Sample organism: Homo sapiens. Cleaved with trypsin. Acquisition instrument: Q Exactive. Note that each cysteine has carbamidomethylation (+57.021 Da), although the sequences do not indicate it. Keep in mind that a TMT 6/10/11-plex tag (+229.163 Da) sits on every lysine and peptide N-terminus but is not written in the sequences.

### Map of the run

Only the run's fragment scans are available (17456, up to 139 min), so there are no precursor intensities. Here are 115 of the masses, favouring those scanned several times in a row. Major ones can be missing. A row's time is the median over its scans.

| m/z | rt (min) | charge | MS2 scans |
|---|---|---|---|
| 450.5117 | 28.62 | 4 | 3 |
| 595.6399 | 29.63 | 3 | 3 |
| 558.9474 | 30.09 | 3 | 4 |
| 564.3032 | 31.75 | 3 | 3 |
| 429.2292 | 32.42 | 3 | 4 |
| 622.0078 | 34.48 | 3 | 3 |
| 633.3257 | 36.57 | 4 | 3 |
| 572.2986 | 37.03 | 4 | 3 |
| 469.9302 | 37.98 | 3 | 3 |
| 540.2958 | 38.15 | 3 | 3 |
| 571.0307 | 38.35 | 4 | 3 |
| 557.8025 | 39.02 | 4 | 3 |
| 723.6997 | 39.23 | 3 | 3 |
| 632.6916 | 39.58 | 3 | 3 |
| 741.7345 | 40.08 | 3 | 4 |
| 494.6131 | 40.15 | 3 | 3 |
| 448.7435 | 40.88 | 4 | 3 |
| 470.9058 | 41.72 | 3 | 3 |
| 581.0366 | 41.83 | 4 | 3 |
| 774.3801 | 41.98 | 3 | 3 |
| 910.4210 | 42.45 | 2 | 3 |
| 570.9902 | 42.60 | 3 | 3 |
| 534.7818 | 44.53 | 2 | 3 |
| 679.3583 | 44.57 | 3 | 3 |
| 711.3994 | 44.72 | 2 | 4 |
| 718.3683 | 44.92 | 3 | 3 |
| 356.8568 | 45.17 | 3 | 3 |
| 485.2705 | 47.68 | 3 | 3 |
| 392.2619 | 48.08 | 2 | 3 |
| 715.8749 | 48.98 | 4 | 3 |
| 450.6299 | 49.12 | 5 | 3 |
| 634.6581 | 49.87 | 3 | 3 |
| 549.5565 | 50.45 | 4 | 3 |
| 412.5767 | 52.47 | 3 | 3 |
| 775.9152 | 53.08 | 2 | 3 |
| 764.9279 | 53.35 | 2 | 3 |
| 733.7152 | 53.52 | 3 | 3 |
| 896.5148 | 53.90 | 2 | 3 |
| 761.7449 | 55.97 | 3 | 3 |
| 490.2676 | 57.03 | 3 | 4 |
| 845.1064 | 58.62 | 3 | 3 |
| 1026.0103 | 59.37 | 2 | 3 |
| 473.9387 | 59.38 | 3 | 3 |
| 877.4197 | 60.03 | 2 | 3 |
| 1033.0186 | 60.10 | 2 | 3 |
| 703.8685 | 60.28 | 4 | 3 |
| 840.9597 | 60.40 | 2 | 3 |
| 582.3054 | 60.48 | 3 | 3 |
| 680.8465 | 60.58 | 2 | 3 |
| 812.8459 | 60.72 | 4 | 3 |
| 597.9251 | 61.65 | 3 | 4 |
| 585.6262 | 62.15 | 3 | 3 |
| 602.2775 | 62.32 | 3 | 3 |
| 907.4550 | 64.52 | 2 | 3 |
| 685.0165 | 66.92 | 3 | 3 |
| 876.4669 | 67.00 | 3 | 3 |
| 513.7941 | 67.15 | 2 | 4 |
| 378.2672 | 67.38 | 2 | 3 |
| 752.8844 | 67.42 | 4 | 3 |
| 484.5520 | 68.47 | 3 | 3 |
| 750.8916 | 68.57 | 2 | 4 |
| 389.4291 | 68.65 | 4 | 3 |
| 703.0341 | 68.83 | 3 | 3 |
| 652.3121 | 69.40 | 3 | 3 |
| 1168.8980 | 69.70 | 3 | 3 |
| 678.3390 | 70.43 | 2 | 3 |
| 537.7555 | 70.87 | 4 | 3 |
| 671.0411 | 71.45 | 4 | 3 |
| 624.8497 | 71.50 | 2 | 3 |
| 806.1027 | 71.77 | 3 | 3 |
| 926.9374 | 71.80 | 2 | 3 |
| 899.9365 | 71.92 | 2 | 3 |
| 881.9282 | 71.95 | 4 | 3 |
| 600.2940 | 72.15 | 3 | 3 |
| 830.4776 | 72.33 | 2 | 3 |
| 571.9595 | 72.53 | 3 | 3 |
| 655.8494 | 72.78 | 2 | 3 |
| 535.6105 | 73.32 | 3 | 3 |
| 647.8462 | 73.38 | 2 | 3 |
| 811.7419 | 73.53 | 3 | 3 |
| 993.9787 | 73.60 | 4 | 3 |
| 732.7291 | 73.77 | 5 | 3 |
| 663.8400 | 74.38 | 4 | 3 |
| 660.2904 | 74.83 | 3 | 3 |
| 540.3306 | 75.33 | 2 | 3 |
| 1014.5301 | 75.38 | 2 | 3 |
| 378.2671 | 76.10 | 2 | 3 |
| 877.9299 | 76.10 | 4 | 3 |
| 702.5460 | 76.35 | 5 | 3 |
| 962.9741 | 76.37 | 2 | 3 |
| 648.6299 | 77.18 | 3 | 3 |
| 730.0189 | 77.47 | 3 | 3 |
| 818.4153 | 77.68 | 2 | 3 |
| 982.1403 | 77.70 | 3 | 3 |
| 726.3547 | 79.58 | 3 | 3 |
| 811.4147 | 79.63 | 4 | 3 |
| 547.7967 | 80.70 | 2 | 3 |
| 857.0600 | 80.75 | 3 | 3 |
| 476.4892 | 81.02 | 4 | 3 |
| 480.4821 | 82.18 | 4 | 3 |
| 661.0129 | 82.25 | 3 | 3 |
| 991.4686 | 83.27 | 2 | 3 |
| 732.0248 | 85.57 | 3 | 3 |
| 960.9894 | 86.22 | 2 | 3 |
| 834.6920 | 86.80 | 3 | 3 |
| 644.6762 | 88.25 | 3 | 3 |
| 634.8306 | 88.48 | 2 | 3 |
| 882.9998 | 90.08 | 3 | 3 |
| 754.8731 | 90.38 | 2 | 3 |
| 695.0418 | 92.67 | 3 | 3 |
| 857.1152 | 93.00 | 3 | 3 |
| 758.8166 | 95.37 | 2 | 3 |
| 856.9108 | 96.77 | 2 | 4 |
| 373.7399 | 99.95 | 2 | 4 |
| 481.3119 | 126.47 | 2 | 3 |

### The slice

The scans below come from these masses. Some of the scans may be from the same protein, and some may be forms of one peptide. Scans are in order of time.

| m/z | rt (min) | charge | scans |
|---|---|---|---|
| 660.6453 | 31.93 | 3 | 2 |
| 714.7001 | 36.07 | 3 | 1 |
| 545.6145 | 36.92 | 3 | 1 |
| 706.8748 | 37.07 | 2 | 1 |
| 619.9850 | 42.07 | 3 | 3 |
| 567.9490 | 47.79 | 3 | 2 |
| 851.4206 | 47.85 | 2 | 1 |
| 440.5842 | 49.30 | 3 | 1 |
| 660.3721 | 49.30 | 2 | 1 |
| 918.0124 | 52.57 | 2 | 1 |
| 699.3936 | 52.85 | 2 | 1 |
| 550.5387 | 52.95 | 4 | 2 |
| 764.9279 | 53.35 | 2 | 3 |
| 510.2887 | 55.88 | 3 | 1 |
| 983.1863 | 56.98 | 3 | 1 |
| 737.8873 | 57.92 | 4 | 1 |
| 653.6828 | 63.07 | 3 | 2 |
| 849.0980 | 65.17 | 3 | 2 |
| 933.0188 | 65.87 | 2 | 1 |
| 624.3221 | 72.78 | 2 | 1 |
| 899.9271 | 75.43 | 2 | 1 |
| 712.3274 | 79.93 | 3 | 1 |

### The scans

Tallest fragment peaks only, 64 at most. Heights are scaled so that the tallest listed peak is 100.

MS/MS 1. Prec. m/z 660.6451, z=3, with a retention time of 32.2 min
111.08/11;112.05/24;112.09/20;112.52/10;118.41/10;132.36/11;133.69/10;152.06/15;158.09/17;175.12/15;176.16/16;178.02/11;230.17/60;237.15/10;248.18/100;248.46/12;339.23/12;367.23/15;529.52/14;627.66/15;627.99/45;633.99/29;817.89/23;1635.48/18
Best match: no reliable match

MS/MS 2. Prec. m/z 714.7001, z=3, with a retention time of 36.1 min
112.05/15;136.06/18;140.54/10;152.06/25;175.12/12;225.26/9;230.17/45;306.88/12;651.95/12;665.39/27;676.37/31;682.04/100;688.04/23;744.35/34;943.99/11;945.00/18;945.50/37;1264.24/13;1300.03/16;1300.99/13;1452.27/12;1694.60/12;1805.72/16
Best match: unknown

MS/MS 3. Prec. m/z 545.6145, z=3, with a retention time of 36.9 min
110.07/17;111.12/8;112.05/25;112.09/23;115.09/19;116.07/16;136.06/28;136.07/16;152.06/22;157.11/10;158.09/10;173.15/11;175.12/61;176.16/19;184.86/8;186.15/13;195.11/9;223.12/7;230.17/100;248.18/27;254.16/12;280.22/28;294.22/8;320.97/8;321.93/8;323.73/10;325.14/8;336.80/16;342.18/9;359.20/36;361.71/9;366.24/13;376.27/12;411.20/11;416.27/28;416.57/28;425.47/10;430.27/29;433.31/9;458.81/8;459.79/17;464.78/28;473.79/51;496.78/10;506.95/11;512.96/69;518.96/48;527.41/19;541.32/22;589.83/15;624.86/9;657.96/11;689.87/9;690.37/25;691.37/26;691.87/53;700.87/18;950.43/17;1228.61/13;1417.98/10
Best match: KSGQSYS(+79.97)PSR 0.85; alternatively KSGQS(+79.97)YSPSR 0.15
From: ATPase WRNIP1 (WRNIP1, Q96S55)
Matched peaks, assuming the first: y1 (175.12) | y3 (359.20) | b1++ (294.22) | b3++ (366.24) | b4++ (430.27) | b5++ (473.79) | y1-H2O (157.11) | y1-NH3 (158.09) | y3-NH3 (342.18) | y9-H3PO4 (950.43) | b5-H2O++ (464.78) | b7-H3PO4++ (589.83) | precursor-H3PO4+++ (512.96) | imm R-NH3 (112.09) | imm Y (136.07) | whole tag (230.17)

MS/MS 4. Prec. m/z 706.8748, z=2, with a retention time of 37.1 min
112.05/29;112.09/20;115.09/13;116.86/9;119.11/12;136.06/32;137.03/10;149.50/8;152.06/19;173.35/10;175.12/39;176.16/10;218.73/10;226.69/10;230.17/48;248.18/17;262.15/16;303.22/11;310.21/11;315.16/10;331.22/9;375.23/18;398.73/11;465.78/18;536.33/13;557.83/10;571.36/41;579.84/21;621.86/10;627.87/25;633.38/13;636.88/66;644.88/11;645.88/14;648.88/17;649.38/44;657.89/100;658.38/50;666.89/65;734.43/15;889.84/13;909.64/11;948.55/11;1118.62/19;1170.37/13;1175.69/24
Best match: TTSRS(+79.97)PVLSR 0.50; alternatively TT(+79.97)SRSPVLSR 0.25; alternatively TTS(+79.97)RSPVLSR 0.20
From: Mitogen-activated protein kinase kinase kinase kinase 4 (MAP4K4, O95819)
Matched peaks, assuming the first: y1 (175.12) | y2 (262.15) | y3 (375.23) | y5 (571.36) | b1 (331.22) | b4-NH3 (658.38) | a1 (303.22) | precursor-H3PO4++ (657.89) | int(PVL) (310.21) | imm R-NH3 (112.09) | whole tag (230.17)

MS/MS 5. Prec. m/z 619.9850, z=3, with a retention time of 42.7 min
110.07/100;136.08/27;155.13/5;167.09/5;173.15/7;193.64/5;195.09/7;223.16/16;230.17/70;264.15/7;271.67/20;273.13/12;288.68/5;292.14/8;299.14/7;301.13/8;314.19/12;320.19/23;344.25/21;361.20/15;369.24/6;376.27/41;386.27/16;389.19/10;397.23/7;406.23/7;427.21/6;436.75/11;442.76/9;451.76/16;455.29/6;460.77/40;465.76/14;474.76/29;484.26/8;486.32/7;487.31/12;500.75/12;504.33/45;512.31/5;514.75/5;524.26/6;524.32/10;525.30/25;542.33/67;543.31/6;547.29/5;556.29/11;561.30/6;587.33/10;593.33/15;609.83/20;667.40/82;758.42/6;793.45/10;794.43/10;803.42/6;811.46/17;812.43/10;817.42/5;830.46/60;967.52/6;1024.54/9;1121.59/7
Best match: RSS(+79.97)PPGHYYQK 0.85; alternatively RS(+79.97)SPPGHYYQK 0.15
From: OCIA domain-containing protein 1 (OCIAD1, Q9NX40)
Matched peaks, assuming the first: y1 (376.27) | y2 (504.33) | y3 (667.40) | y4 (830.46) | y5 (967.52) | y5++ (484.26) | y6 (1024.54) | y7 (1121.59) | y7++ (561.30) | y8++ (609.83) | b1 (386.27) | b1++ (193.64) | b7++ (514.75) | y2-H2O (486.32) | y2-NH3 (487.31) | b2-H2O (455.29) | b3-H3PO4 (542.33) | b3-H3PO4++ (271.67) | b4-H3PO4++ (320.19) | b6-H3PO4 (793.45) | b6-H3PO4++ (397.23) | b7-H3PO4++ (465.76) | b8-H3PO4++ (547.29) | precursor-H3PO4+++ (587.33) | int(GH-CO) (167.09) | int(GH) (195.09) | int(HY-CO) (273.13) | int(PGH) (292.14) | int(HY) (301.13) | int(PPGH) (389.19) | imm H (110.07) | imm Y (136.08) | whole tag (230.17)

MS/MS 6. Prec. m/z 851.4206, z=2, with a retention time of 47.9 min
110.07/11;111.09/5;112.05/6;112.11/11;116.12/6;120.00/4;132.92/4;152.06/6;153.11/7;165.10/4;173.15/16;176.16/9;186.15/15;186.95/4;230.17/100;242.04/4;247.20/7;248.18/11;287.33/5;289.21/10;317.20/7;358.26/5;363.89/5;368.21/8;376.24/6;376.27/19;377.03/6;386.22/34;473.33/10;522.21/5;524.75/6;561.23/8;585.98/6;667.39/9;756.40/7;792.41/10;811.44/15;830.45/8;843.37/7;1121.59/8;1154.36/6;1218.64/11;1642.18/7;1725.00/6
Against scan 5, the neutral mass is about 156.11 Da lighter. Recurring here: that scan's y1, y3, y4 and y7.
Best match: SS(+79.97)PPGHYYQK 0.98
From: OCIA domain-containing protein 1 (OCIAD1, Q9NX40)
Matched peaks: y1 (376.27) | y3 (667.39) | y4 (830.45) | y7 (1121.59) | y8 (1218.64) | b1 (317.20) | y1-H2O (358.26) | b2-H3PO4 (386.22) | a1 (289.21) | imm H (110.07) | whole tag (230.17)

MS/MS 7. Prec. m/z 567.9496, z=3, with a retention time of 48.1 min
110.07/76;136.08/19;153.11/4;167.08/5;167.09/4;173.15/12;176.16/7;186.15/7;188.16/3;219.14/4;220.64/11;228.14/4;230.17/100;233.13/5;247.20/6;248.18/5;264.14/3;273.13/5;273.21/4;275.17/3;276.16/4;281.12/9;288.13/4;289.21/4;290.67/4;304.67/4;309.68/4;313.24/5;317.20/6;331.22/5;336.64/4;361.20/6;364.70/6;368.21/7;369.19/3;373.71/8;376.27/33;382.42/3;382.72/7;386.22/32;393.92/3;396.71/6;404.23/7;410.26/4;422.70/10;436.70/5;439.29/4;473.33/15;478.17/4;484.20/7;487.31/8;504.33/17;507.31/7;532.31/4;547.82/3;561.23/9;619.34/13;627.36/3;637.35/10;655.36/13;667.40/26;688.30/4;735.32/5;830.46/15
Same neutral mass as scan 6, in a different charge state and at about the same time. The peaks in common include scan 6's b1, y1, y3 and y4.
Best match: SS(+79.97)PPGHYYQK 0.95
From: OCIA domain-containing protein 1 (OCIAD1, Q9NX40)
Matched peaks: y1 (376.27) | y2 (504.33) | y3 (667.40) | y4 (830.46) | b1 (317.20) | b2 (484.20) | b5 (735.32) | b6++ (436.70) | y2-NH3 (487.31) | b2-H3PO4 (386.22) | b5-H3PO4 (637.35) | a1 (289.21) | imm H (110.07) | imm Y (136.08) | whole tag (230.17)

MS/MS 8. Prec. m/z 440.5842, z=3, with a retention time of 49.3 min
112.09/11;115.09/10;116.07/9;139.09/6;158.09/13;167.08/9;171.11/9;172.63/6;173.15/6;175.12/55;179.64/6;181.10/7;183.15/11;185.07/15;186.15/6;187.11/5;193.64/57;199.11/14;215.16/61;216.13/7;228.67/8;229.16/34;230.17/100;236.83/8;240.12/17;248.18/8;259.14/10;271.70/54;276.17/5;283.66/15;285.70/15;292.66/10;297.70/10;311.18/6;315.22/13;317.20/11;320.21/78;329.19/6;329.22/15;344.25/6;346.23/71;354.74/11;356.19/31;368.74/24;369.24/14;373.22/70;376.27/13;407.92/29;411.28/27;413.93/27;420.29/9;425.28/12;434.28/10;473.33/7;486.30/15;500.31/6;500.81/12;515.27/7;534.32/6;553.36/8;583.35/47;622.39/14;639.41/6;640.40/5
Best match: RALS(+79.97)PLPTR 0.99
From: Pleckstrin homology-like domain family B member 1 (PHLDB1, Q86UU1)
Matched peaks: y1 (175.12) | y2 (276.17) | y3 (373.22) | y3++ (187.11) | y4 (486.30) | y5 (583.35) | b1++ (193.64) | b2++ (229.16) | b3++ (285.70) | y1-NH3 (158.09) | y2-NH3 (259.14) | y3-NH3 (356.19) | b3-NH3 (553.36) | b4-H3PO4 (639.41) | b4-H3PO4++ (320.21) | b5-H3PO4++ (368.74) | b6-H3PO4++ (425.28) | precursor-H3PO4+++ (407.92) | int(PT-CO) (171.11) | int(PT-H2O) (181.10) | int(PT) (199.11) | imm R-NH3 (112.09) | whole tag (230.17)

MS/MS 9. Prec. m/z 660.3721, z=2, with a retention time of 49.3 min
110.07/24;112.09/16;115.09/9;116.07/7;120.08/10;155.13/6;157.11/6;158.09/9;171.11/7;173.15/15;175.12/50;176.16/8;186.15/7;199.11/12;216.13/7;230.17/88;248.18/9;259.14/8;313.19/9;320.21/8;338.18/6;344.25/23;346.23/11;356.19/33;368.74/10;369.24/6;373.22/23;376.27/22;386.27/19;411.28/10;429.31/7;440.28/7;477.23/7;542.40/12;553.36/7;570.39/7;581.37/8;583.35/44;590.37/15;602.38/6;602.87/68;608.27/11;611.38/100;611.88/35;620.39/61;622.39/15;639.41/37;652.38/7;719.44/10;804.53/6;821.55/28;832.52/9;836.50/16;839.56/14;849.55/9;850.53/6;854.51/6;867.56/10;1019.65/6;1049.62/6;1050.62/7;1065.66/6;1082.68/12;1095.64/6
Same neutral mass as scan 8, in a different charge state and at about the same time. The peaks in common include scan 8's y1, y3 and y5.
Best match: RALS(+79.97)PLPTR 0.99
From: Pleckstrin homology-like domain family B member 1 (PHLDB1, Q86UU1)
Matched peaks: y1 (175.12) | y3 (373.22) | y5 (583.35) | b1 (386.27) | b3 (570.39) | y1-H2O (157.11) | y1-NH3 (158.09) | y2-NH3 (259.14) | y3-NH3 (356.19) | y6-H3PO4 (652.38) | y8-H3PO4 (836.50) | b2-NH3 (440.28) | b3-NH3 (553.36) | b4-H3PO4 (639.41) | b4-H3PO4++ (320.21) | b5-H3PO4++ (368.74) | b6-H3PO4 (849.55) | a2 (429.31) | a3 (542.40) | precursor-H3PO4++ (611.38) | imm R-NH3 (112.09) | whole tag (230.17)

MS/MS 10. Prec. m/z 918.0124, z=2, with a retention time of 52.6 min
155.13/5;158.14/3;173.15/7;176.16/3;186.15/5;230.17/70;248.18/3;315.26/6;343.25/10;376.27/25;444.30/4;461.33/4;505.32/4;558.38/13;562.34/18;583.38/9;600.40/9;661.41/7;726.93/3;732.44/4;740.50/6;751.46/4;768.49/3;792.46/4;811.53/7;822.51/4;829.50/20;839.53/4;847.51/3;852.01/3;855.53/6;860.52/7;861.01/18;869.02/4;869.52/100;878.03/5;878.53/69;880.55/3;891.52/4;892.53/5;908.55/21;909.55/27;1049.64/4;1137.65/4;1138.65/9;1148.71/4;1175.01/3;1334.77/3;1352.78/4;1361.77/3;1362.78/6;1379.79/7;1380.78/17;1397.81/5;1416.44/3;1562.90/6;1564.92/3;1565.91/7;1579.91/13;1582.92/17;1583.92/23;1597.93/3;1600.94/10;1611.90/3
Best match: LTRPAAS(+79.97)PAVGEK 0.99
From: CLK4-associating serine/arginine rich protein (CLASRP, Q8N2M8)
Matched peaks: y1 (376.27) | y2 (505.32) | y3 (562.34) | y4 (661.41) | y5 (732.44) | y6 (829.50) | b1 (343.25) | b2 (444.30) | b3 (600.40) | b5 (768.49) | b6 (839.53) | y10-H3PO4 (1137.65) | b3-NH3 (583.38) | b5-NH3 (751.46) | b6-NH3 (822.51) | b7-H3PO4 (908.55) | b12-H3PO4 (1361.77) | a1 (315.26) | a5 (740.50) | a6 (811.53) | precursor-H3PO4++ (869.02) | whole tag (230.17)

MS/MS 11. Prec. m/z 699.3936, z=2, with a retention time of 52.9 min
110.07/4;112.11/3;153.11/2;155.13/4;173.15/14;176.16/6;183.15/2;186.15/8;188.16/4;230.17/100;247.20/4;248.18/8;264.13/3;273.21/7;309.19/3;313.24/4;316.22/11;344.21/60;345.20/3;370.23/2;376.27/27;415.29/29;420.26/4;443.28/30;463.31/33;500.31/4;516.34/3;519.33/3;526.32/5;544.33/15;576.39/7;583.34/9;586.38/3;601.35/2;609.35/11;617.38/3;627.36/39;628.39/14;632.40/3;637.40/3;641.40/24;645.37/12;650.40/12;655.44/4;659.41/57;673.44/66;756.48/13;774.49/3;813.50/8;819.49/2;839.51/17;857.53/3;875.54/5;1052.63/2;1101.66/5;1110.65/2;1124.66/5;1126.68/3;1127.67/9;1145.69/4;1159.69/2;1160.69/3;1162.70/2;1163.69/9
Best match: NVTT(+79.97)PISK 0.98
From: Abnormal spindle-like microcephaly-associated protein (ASPM, Q8IZT6)
Matched peaks: y1 (376.27) | y2 (463.31) | y3 (576.39) | y4 (673.44) | b1 (344.21) | b2 (443.28) | b3 (544.33) | y5-H3PO4 (756.48) | y6-H3PO4 (857.53) | b3-H2O (526.32) | b4-H3PO4 (627.36) | a1 (316.22) | a2 (415.29) | a3 (516.34) | precursor-H3PO4++ (650.40) | whole tag (230.17)

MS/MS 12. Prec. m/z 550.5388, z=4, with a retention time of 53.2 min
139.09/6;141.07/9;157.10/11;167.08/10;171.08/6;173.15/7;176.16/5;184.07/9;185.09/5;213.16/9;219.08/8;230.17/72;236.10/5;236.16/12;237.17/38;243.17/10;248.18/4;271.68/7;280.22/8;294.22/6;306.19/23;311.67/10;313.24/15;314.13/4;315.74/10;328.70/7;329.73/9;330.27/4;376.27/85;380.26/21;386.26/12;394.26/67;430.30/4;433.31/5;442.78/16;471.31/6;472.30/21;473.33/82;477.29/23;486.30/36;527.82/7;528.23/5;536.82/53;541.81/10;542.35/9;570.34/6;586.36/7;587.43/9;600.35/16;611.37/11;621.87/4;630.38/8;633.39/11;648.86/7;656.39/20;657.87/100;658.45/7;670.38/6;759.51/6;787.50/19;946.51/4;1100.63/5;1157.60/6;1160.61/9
Best match: KAEPSEVDMNS(+79.97)PK 0.99
From: Nucleolar RNA helicase 2 (DDX21, Q9NR30)
Matched peaks: y1 (376.27) | y2 (473.33) | y2++ (237.17) | b1 (587.43) | b1++ (294.22) | b2++ (329.73) | b3 (787.50) | b3++ (394.26) | b4++ (442.78) | b5++ (486.30) | b6 (1100.63) | b7++ (600.35) | b8++ (657.87) | y3-H3PO4 (542.35) | y3-H3PO4++ (271.68) | y4-H3PO4 (656.39) | y4-H3PO4++ (328.70) | b5-H2O++ (477.29) | b6-H2O++ (541.81) | b8-H2O++ (648.86) | a3 (759.51) | int(PS-CO) (157.10) | int(PS-H2O) (167.08) | int(PS) (185.09) | int(EPS) (314.13) | int(PSEVD) (528.23) | whole tag (230.17)

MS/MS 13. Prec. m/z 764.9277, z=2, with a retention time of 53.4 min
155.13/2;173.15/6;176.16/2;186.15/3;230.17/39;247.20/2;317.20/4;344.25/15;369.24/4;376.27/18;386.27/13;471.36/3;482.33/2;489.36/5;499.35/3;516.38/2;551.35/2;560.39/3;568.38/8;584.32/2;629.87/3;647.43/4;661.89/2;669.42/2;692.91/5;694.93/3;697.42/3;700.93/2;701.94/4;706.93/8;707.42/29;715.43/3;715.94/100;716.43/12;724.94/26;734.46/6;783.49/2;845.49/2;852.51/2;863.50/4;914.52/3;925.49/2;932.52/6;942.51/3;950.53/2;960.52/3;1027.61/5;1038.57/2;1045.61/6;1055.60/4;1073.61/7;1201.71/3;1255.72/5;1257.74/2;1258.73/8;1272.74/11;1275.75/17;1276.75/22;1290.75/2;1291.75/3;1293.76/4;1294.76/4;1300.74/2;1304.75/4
Best match: RLS(+79.97)ESSALK 0.95
From: ATPase WRNIP1 (WRNIP1, Q96S55)
Matched peaks: y1 (376.27) | y2 (489.36) | y3 (560.39) | y4 (647.43) | y5 (734.46) | y6 (863.50) | b1 (386.27) | b2 (499.35) | y6-H2O (845.49) | y7-H3PO4 (932.52) | y8-H3PO4 (1045.61) | b2-NH3 (482.33) | b3-H3PO4 (568.38) | b4-H3PO4 (697.42) | b7-H3PO4 (942.51) | b8-H3PO4 (1055.60) | a2 (471.36) | precursor-H3PO4++ (715.94) | whole tag (230.17)

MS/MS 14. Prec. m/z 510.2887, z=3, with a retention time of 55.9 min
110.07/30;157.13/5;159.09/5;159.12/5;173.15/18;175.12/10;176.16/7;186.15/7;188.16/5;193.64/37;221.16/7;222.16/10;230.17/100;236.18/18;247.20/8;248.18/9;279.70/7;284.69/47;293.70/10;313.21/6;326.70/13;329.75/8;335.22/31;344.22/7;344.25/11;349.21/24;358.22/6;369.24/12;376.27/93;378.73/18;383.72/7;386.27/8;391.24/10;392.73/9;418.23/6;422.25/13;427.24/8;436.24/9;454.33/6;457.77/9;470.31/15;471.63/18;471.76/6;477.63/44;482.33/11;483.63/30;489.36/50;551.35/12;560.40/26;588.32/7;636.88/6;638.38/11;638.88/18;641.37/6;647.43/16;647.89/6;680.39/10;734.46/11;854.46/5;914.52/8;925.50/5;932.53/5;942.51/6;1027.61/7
Same neutral mass as scan 13, in a different charge state, but 3 min later. Shared peaks include that scan's b1, y1, y2, y3, y4 and y5.
Best match: RLS(+79.97)ESSALK 0.98
From: ATPase WRNIP1 (WRNIP1, Q96S55)
Matched peaks: y1 (376.27) | y2 (489.36) | y3 (560.40) | y4 (647.43) | y5 (734.46) | b1 (386.27) | b1++ (193.64) | b2-NH3 (482.33) | b3-H3PO4++ (284.69) | b4-H3PO4++ (349.21) | b5-H3PO4++ (392.73) | b6-H3PO4++ (436.24) | b7-H3PO4 (942.51) | b7-H3PO4++ (471.76) | precursor-H3PO4+++ (477.63) | whole tag (230.17)

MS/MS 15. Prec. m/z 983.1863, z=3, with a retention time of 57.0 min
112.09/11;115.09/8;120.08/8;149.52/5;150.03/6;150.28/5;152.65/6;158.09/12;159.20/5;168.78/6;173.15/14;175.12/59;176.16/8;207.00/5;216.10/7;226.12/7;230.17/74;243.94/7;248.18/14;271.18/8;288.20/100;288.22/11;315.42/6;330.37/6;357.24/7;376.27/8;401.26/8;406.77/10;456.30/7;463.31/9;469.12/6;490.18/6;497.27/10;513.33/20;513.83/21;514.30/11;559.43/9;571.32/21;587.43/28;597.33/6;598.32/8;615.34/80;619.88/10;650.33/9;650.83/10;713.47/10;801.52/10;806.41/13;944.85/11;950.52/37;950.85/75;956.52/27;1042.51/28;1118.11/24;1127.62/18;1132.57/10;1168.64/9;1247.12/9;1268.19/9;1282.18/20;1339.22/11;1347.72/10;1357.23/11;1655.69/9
Best match: KGS(+79.97)VVNVNPTNTRPQSDTPEIR 0.99
From: Mitogen-activated protein kinase kinase kinase kinase 4 (MAP4K4, O95819)
Matched peaks: y1 (175.12) | y2 (288.20) | y4 (514.30) | y5 (615.34) | y9 (1042.51) | y11++ (650.33) | y14++ (806.41) | b1 (587.43) | y1-NH3 (158.09) | y2-NH3 (271.18) | y4-NH3 (497.27) | y5-NH3 (598.32) | b3-H3PO4 (713.47) | b3-H3PO4++ (357.24) | b4-H3PO4++ (406.77) | b5-H3PO4++ (456.30) | b6-H3PO4++ (513.33) | b8-H3PO4++ (619.88) | b17-H3PO4++ (1118.11) | b18-H3PO4++ (1168.64) | a1 (559.43) | precursor-H3PO4+++ (950.52) | int(TN) (216.10) | int(PQ) (226.12) | imm R-NH3 (112.09) | whole tag (230.17) | b6-H3PO4++ iso1 (513.83) | y11++ iso1 (650.83) | precursor-H3PO4+++ iso1 (950.85)

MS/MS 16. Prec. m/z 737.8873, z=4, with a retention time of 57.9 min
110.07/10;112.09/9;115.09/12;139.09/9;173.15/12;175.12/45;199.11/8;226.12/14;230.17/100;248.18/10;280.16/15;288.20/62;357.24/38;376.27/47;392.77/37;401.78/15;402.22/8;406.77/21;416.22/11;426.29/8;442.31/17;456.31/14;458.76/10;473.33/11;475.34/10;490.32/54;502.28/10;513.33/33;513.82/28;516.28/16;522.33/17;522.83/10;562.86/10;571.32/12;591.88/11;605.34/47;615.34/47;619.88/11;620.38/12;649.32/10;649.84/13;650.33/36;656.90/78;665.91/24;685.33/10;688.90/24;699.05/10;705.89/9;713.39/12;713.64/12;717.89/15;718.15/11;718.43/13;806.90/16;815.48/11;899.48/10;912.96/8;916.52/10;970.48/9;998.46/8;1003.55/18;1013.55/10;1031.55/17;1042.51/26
Best match: KGS(+79.97)VVNVNPTNTRPQSDTPEIR with an M+1 precursor 0.50
From: Mitogen-activated protein kinase kinase kinase kinase 4 (MAP4K4, O95819), if the peptide is right
Matched peaks: y1 (175.12) | y2 (288.20) | y5 (615.34) | y9 (1042.51) | y11++ (650.33) | y16++ (912.96) | b3-H3PO4++ (357.24) | b4-H3PO4++ (406.77) | b5-H3PO4++ (456.31) | b6-H3PO4++ (513.33) | b7-H3PO4++ (562.86) | b8-H3PO4++ (619.88) | imm R-NH3 (112.09) | whole tag (230.17) | b8-H3PO4++ iso1 (620.38)

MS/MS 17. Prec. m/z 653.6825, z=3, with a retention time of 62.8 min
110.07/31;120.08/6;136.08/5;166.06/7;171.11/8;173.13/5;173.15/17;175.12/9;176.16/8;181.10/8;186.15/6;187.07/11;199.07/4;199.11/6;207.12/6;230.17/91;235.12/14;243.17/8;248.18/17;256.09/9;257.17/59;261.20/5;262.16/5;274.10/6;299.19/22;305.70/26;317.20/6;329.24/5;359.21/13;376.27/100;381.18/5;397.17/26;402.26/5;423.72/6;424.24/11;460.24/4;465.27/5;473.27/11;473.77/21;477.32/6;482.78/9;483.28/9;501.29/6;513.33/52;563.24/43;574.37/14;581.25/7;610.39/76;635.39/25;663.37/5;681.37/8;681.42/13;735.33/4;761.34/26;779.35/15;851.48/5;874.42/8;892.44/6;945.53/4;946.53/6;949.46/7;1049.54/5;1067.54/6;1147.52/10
Best match: S(+79.97)PSPTLGESLAPHK 0.95
From: Pleckstrin homology-like domain family B member 1 (PHLDB1, Q86UU1)
Matched peaks: y1 (376.27) | y2 (513.33) | y2++ (257.17) | y3 (610.39) | y3++ (305.70) | y4 (681.42) | b1 (397.17) | b3 (581.25) | b5 (779.35) | b6 (892.44) | b7 (949.46) | b3-H3PO4 (483.28) | b3-H2O (563.24) | b5-H3PO4 (681.37) | b5-H2O (761.34) | b6-H2O (874.42) | b7-H3PO4 (851.48) | b9-H3PO4 (1067.54) | b9-H2O (1147.52) | int(LG) (171.11) | int(PT-H2O) (181.10) | int(GE) (187.07) | int(PT) (199.11) | int(PH-CO) (207.12) | int(PH) (235.12) | int(GES-H2O) (256.09) | int(GES) (274.10) | imm H (110.07) | whole tag (230.17)

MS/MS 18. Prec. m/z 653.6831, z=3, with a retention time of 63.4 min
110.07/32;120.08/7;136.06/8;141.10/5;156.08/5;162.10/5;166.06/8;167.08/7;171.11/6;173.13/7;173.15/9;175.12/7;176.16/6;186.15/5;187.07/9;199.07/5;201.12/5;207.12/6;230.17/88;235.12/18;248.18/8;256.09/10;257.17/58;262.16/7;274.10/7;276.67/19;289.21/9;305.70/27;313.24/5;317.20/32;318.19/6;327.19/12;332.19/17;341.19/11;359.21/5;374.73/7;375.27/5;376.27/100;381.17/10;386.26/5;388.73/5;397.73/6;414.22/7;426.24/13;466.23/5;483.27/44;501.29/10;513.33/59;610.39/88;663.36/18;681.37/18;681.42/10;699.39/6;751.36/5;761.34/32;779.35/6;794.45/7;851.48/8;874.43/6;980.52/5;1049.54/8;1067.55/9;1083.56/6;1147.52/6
Same precursor as scan 17. A modification may sit on another residue here, which would move the fragments between the two sites. Shared peaks include that scan's b5, y1, y2, y2++, y3, y3++ and y4.
Best match: SPS(+79.97)PTLGESLAPHK 0.90; alternatively SPSPT(+79.97)LGESLAPHK 0.05
From: Pleckstrin homology-like domain family B member 1 (PHLDB1, Q86UU1)
Matched peaks, assuming the first: y1 (376.27) | y2 (513.33) | y2++ (257.17) | y3 (610.39) | y3++ (305.70) | y4 (681.42) | b1 (317.20) | b5 (779.35) | b3-H3PO4 (483.27) | b5-H3PO4 (681.37) | b5-H2O (761.34) | b6-H2O (874.43) | b7-H3PO4 (851.48) | b8-H3PO4 (980.52) | b9-H3PO4 (1067.55) | b9-H2O (1147.52) | a1 (289.21) | a2 (386.26) | a5 (751.36) | int(LG) (171.11) | int(SL-CO) (173.13) | int(GE) (187.07) | int(SL) (201.12) | int(PH-CO) (207.12) | int(PH) (235.12) | int(GES-H2O) (256.09) | int(GES) (274.10) | imm H (110.07) | whole tag (230.17)

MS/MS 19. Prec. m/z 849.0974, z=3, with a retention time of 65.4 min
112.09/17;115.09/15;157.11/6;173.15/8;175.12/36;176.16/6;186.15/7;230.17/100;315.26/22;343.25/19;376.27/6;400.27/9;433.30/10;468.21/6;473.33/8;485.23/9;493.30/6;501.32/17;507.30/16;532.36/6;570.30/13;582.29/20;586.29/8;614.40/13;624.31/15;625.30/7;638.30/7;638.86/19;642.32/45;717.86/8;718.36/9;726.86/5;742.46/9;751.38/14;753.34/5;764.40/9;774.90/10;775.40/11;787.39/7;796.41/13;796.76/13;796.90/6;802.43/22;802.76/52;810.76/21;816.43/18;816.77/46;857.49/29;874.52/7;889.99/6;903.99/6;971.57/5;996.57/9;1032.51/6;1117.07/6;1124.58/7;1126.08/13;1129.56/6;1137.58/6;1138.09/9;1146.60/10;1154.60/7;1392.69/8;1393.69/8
Best match: IGTLQDRPPS(+79.97)PFREPPGSER 0.99
From: Pleckstrin homology-like domain family B member 1 (PHLDB1, Q86UU1)
Matched peaks: y1 (175.12) | y6 (642.32) | y10++ (586.29) | b1 (343.25) | b2 (400.27) | b3 (501.32) | b4 (614.40) | b5 (742.46) | b6 (857.49) | b7++ (507.30) | y1-H2O (157.11) | y6-H2O (624.31) | y6-NH3 (625.30) | y7-H2O (753.34) | y13-H3PO4++ (717.86) | b7-NH3 (996.57) | b10-H3PO4++ (638.86) | a1 (315.26) | a3 (473.33) | precursor-H3PO4+++ (816.43) | int(PPGSE) (468.21) | imm R-NH3 (112.09) | whole tag (230.17) | y13-H3PO4++ iso1 (718.36) | precursor-H3PO4+++ iso1 (816.77)

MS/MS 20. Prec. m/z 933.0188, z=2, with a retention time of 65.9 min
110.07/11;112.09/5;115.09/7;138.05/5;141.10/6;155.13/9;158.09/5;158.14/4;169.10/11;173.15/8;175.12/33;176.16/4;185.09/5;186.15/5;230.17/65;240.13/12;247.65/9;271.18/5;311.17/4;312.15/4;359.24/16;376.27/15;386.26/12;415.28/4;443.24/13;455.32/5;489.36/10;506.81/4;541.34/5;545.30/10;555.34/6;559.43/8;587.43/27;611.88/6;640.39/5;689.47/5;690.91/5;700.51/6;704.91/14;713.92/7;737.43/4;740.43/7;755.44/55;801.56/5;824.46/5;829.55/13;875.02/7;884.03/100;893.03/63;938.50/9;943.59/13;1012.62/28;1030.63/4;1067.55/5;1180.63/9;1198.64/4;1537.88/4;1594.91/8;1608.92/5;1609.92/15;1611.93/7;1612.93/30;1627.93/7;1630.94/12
Best match: KLENS(+79.97)PLGEALR 0.99
From: OCIA domain-containing protein 1 (OCIAD1, Q9NX40)
Matched peaks: y1 (175.12) | y3 (359.24) | y5 (545.30) | y7 (755.44) | b1 (587.43) | b2 (700.51) | b3 (829.55) | b4 (943.59) | y1-NH3 (158.09) | y2-NH3 (271.18) | y7-H2O (737.43) | y8-H3PO4 (824.46) | y9-H3PO4 (938.50) | y10-H3PO4 (1067.55) | y11-H3PO4 (1180.63) | b5-H3PO4 (1012.62) | b6-H3PO4++ (555.34) | b7-H3PO4++ (611.88) | b8-H3PO4++ (640.39) | b9-H3PO4++ (704.91) | b10-H3PO4++ (740.43) | a1 (559.43) | a3 (801.56) | precursor-H3PO4++ (884.03) | imm R-NH3 (112.09) | whole tag (230.17)

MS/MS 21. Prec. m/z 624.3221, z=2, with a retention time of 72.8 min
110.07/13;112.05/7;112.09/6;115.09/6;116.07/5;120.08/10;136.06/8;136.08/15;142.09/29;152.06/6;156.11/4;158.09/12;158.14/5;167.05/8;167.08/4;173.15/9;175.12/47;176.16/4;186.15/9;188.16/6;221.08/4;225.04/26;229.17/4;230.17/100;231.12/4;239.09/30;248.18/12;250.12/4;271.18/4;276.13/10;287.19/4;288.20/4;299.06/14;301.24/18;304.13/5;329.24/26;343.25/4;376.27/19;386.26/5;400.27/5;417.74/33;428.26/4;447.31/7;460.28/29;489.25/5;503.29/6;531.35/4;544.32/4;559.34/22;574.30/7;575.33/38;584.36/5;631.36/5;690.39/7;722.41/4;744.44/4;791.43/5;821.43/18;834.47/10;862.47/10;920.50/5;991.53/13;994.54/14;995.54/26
Best match: VMVYS(+79.97)ALR 0.99
From: Gamma-secretase subunit APH-1A (APH1A, Q96BI3)
Matched peaks: y1 (175.12) | y2 (288.20) | b1 (329.24) | b2 (460.28) | b3 (559.34) | b4 (722.41) | y1-NH3 (158.09) | y2-NH3 (271.18) | y4-H3PO4 (428.26) | y6-H3PO4 (690.39) | y7-H3PO4 (821.43) | b5-H3PO4 (791.43) | b6-H3PO4 (862.47) | a1 (301.24) | a3 (531.35) | precursor-H3PO4++ (575.33) | imm R-NH3 (112.09) | imm Y (136.08) | whole tag (230.17)

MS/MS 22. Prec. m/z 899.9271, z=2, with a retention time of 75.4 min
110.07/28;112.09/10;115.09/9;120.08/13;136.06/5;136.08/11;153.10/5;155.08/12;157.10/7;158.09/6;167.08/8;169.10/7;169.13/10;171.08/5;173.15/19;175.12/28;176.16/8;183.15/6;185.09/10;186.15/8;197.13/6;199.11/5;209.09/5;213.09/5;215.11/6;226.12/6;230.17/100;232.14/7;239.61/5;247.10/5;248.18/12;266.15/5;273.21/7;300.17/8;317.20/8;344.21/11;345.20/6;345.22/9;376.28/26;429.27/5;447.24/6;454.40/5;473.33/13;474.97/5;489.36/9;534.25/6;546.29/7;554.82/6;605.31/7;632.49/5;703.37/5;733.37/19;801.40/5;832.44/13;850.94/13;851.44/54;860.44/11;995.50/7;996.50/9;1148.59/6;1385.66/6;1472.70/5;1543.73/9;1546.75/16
Best match: SGGSSQVYFMT(+79.97)LGR 0.65; alternatively SGGSSQVY(+79.97)FMTLGR 0.30
From: Mitogen-activated protein kinase kinase kinase kinase 4 (MAP4K4, O95819)
Matched peaks, assuming the first: y1 (175.12) | y2 (232.14) | y3 (345.22) | b1 (317.20) | b5 (605.31) | b6 (733.37) | b7 (832.44) | b8 (995.50) | y1-NH3 (158.09) | y2-NH3 (215.11) | precursor-H3PO4++ (850.94) | imm R-NH3 (112.09) | imm F (120.08) | imm Y (136.08) | whole tag (230.17)

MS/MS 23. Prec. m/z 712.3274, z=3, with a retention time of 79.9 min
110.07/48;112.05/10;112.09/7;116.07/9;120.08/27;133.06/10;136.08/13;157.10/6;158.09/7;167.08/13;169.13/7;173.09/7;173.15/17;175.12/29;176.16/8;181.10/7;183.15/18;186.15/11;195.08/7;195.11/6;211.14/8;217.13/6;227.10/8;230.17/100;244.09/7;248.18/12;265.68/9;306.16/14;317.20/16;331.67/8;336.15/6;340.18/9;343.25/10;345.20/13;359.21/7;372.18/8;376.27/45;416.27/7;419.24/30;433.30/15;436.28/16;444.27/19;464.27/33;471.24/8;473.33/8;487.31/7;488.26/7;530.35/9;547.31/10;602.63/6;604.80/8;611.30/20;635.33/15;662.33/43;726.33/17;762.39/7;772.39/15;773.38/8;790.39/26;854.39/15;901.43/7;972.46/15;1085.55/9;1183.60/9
Best match: SFM(+15.99)DQPLAEHFS(+79.97)PFR with an M+1 precursor 0.99
From: S-phase kinase-associated protein 2 (SKP2, Q13309)
Matched peaks: y1 (175.12) | y3 (419.24) | b1 (317.20) | b2 (464.27) | b3 (611.30) | b4 (726.33) | b5 (854.39) | y1-NH3 (158.09) | y4-H3PO4 (488.26) | y5-H3PO4 (635.33) | y6-H3PO4 (772.39) | y7-H3PO4 (901.43) | y8-H3PO4 (972.46) | y9-H3PO4 (1085.55) | b3-CH4SO (547.31) | b4-CH4SO (662.33) | b5-CH4SO (790.39) | a2 (436.28) | imm H (110.07) | imm R-NH3 (112.09) | imm F (120.08) | whole tag (230.17)

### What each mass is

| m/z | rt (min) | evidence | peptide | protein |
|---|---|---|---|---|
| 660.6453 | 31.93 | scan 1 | unassigned | - |
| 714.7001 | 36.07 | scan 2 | unassigned | - |
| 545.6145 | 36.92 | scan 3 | KSGQSYS(+79.97)PSR (site uncertain) | WRNIP1 |
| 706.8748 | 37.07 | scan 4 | TTSRS(+79.97)PVLSR (site uncertain) | MAP4K4 |
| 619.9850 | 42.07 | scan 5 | RSS(+79.97)PPGHYYQK (site uncertain) | OCIAD1 |
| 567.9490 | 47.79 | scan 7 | SS(+79.97)PPGHYYQK | OCIAD1 |
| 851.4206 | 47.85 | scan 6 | SS(+79.97)PPGHYYQK | OCIAD1 |
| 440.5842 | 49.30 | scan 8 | RALS(+79.97)PLPTR | PHLDB1 |
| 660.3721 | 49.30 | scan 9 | RALS(+79.97)PLPTR | PHLDB1 |
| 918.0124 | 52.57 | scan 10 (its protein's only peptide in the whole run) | LTRPAAS(+79.97)PAVGEK | CLASRP (rests on one peptide) |
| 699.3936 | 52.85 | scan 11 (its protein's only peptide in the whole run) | NVTT(+79.97)PISK | ASPM (rests on one peptide) |
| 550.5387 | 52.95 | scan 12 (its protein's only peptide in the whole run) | KAEPSEVDMNS(+79.97)PK | DDX21 (rests on one peptide) |
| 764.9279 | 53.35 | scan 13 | RLS(+79.97)ESSALK | WRNIP1 |
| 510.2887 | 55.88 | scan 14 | RLS(+79.97)ESSALK | WRNIP1 |
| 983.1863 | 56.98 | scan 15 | KGS(+79.97)VVNVNPTNTRPQSDTPEIR | MAP4K4 |
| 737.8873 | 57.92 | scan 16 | KGS(+79.97)VVNVNPTNTRPQSDTPEIR with an M+1 precursor (only a guess) | MAP4K4, if the peptide is right |
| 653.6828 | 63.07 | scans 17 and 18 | S(+79.97)PSPTLGESLAPHK | PHLDB1 |
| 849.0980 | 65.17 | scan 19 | IGTLQDRPPS(+79.97)PFREPPGSER | PHLDB1 |
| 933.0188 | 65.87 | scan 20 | KLENS(+79.97)PLGEALR | OCIAD1 |
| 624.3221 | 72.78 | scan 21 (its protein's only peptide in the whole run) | VMVYS(+79.97)ALR | APH1A (rests on one peptide) |
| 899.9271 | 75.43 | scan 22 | SGGSSQVYFMT(+79.97)LGR (site uncertain) | MAP4K4 |
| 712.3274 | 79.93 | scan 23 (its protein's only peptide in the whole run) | SFM(+15.99)DQPLAEHFS(+79.97)PFR with an M+1 precursor | SKP2 (rests on one peptide) |

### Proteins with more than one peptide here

- Scans 3, 13 and 14: 2 peptides of ATPase WRNIP1 (WRNIP1, Q96S55). These scans cover residues 73-81 and 464-473 of its 665 residues.
- Scans 4, 15 and 22: 3 peptides of Mitogen-activated protein kinase kinase kinase kinase 4 (MAP4K4, O95819). These scans cover residues 627-636, 898-919 and 1220-1233 of its 1239 residues. Scan 16 may belong here too.
- Scans 5, 6, 7 and 20: 3 peptides of OCIA domain-containing protein 1 (OCIAD1, Q9NX40). These scans cover residues 104-115 and 121-131 of its 245 residues.
- Scans 8, 9, 17, 18 and 19: 3 peptides of Pleckstrin homology-like domain family B member 1 (PHLDB1, Q86UU1). These scans cover residues 395-414, 467-475 and 518-531 of its 1377 residues.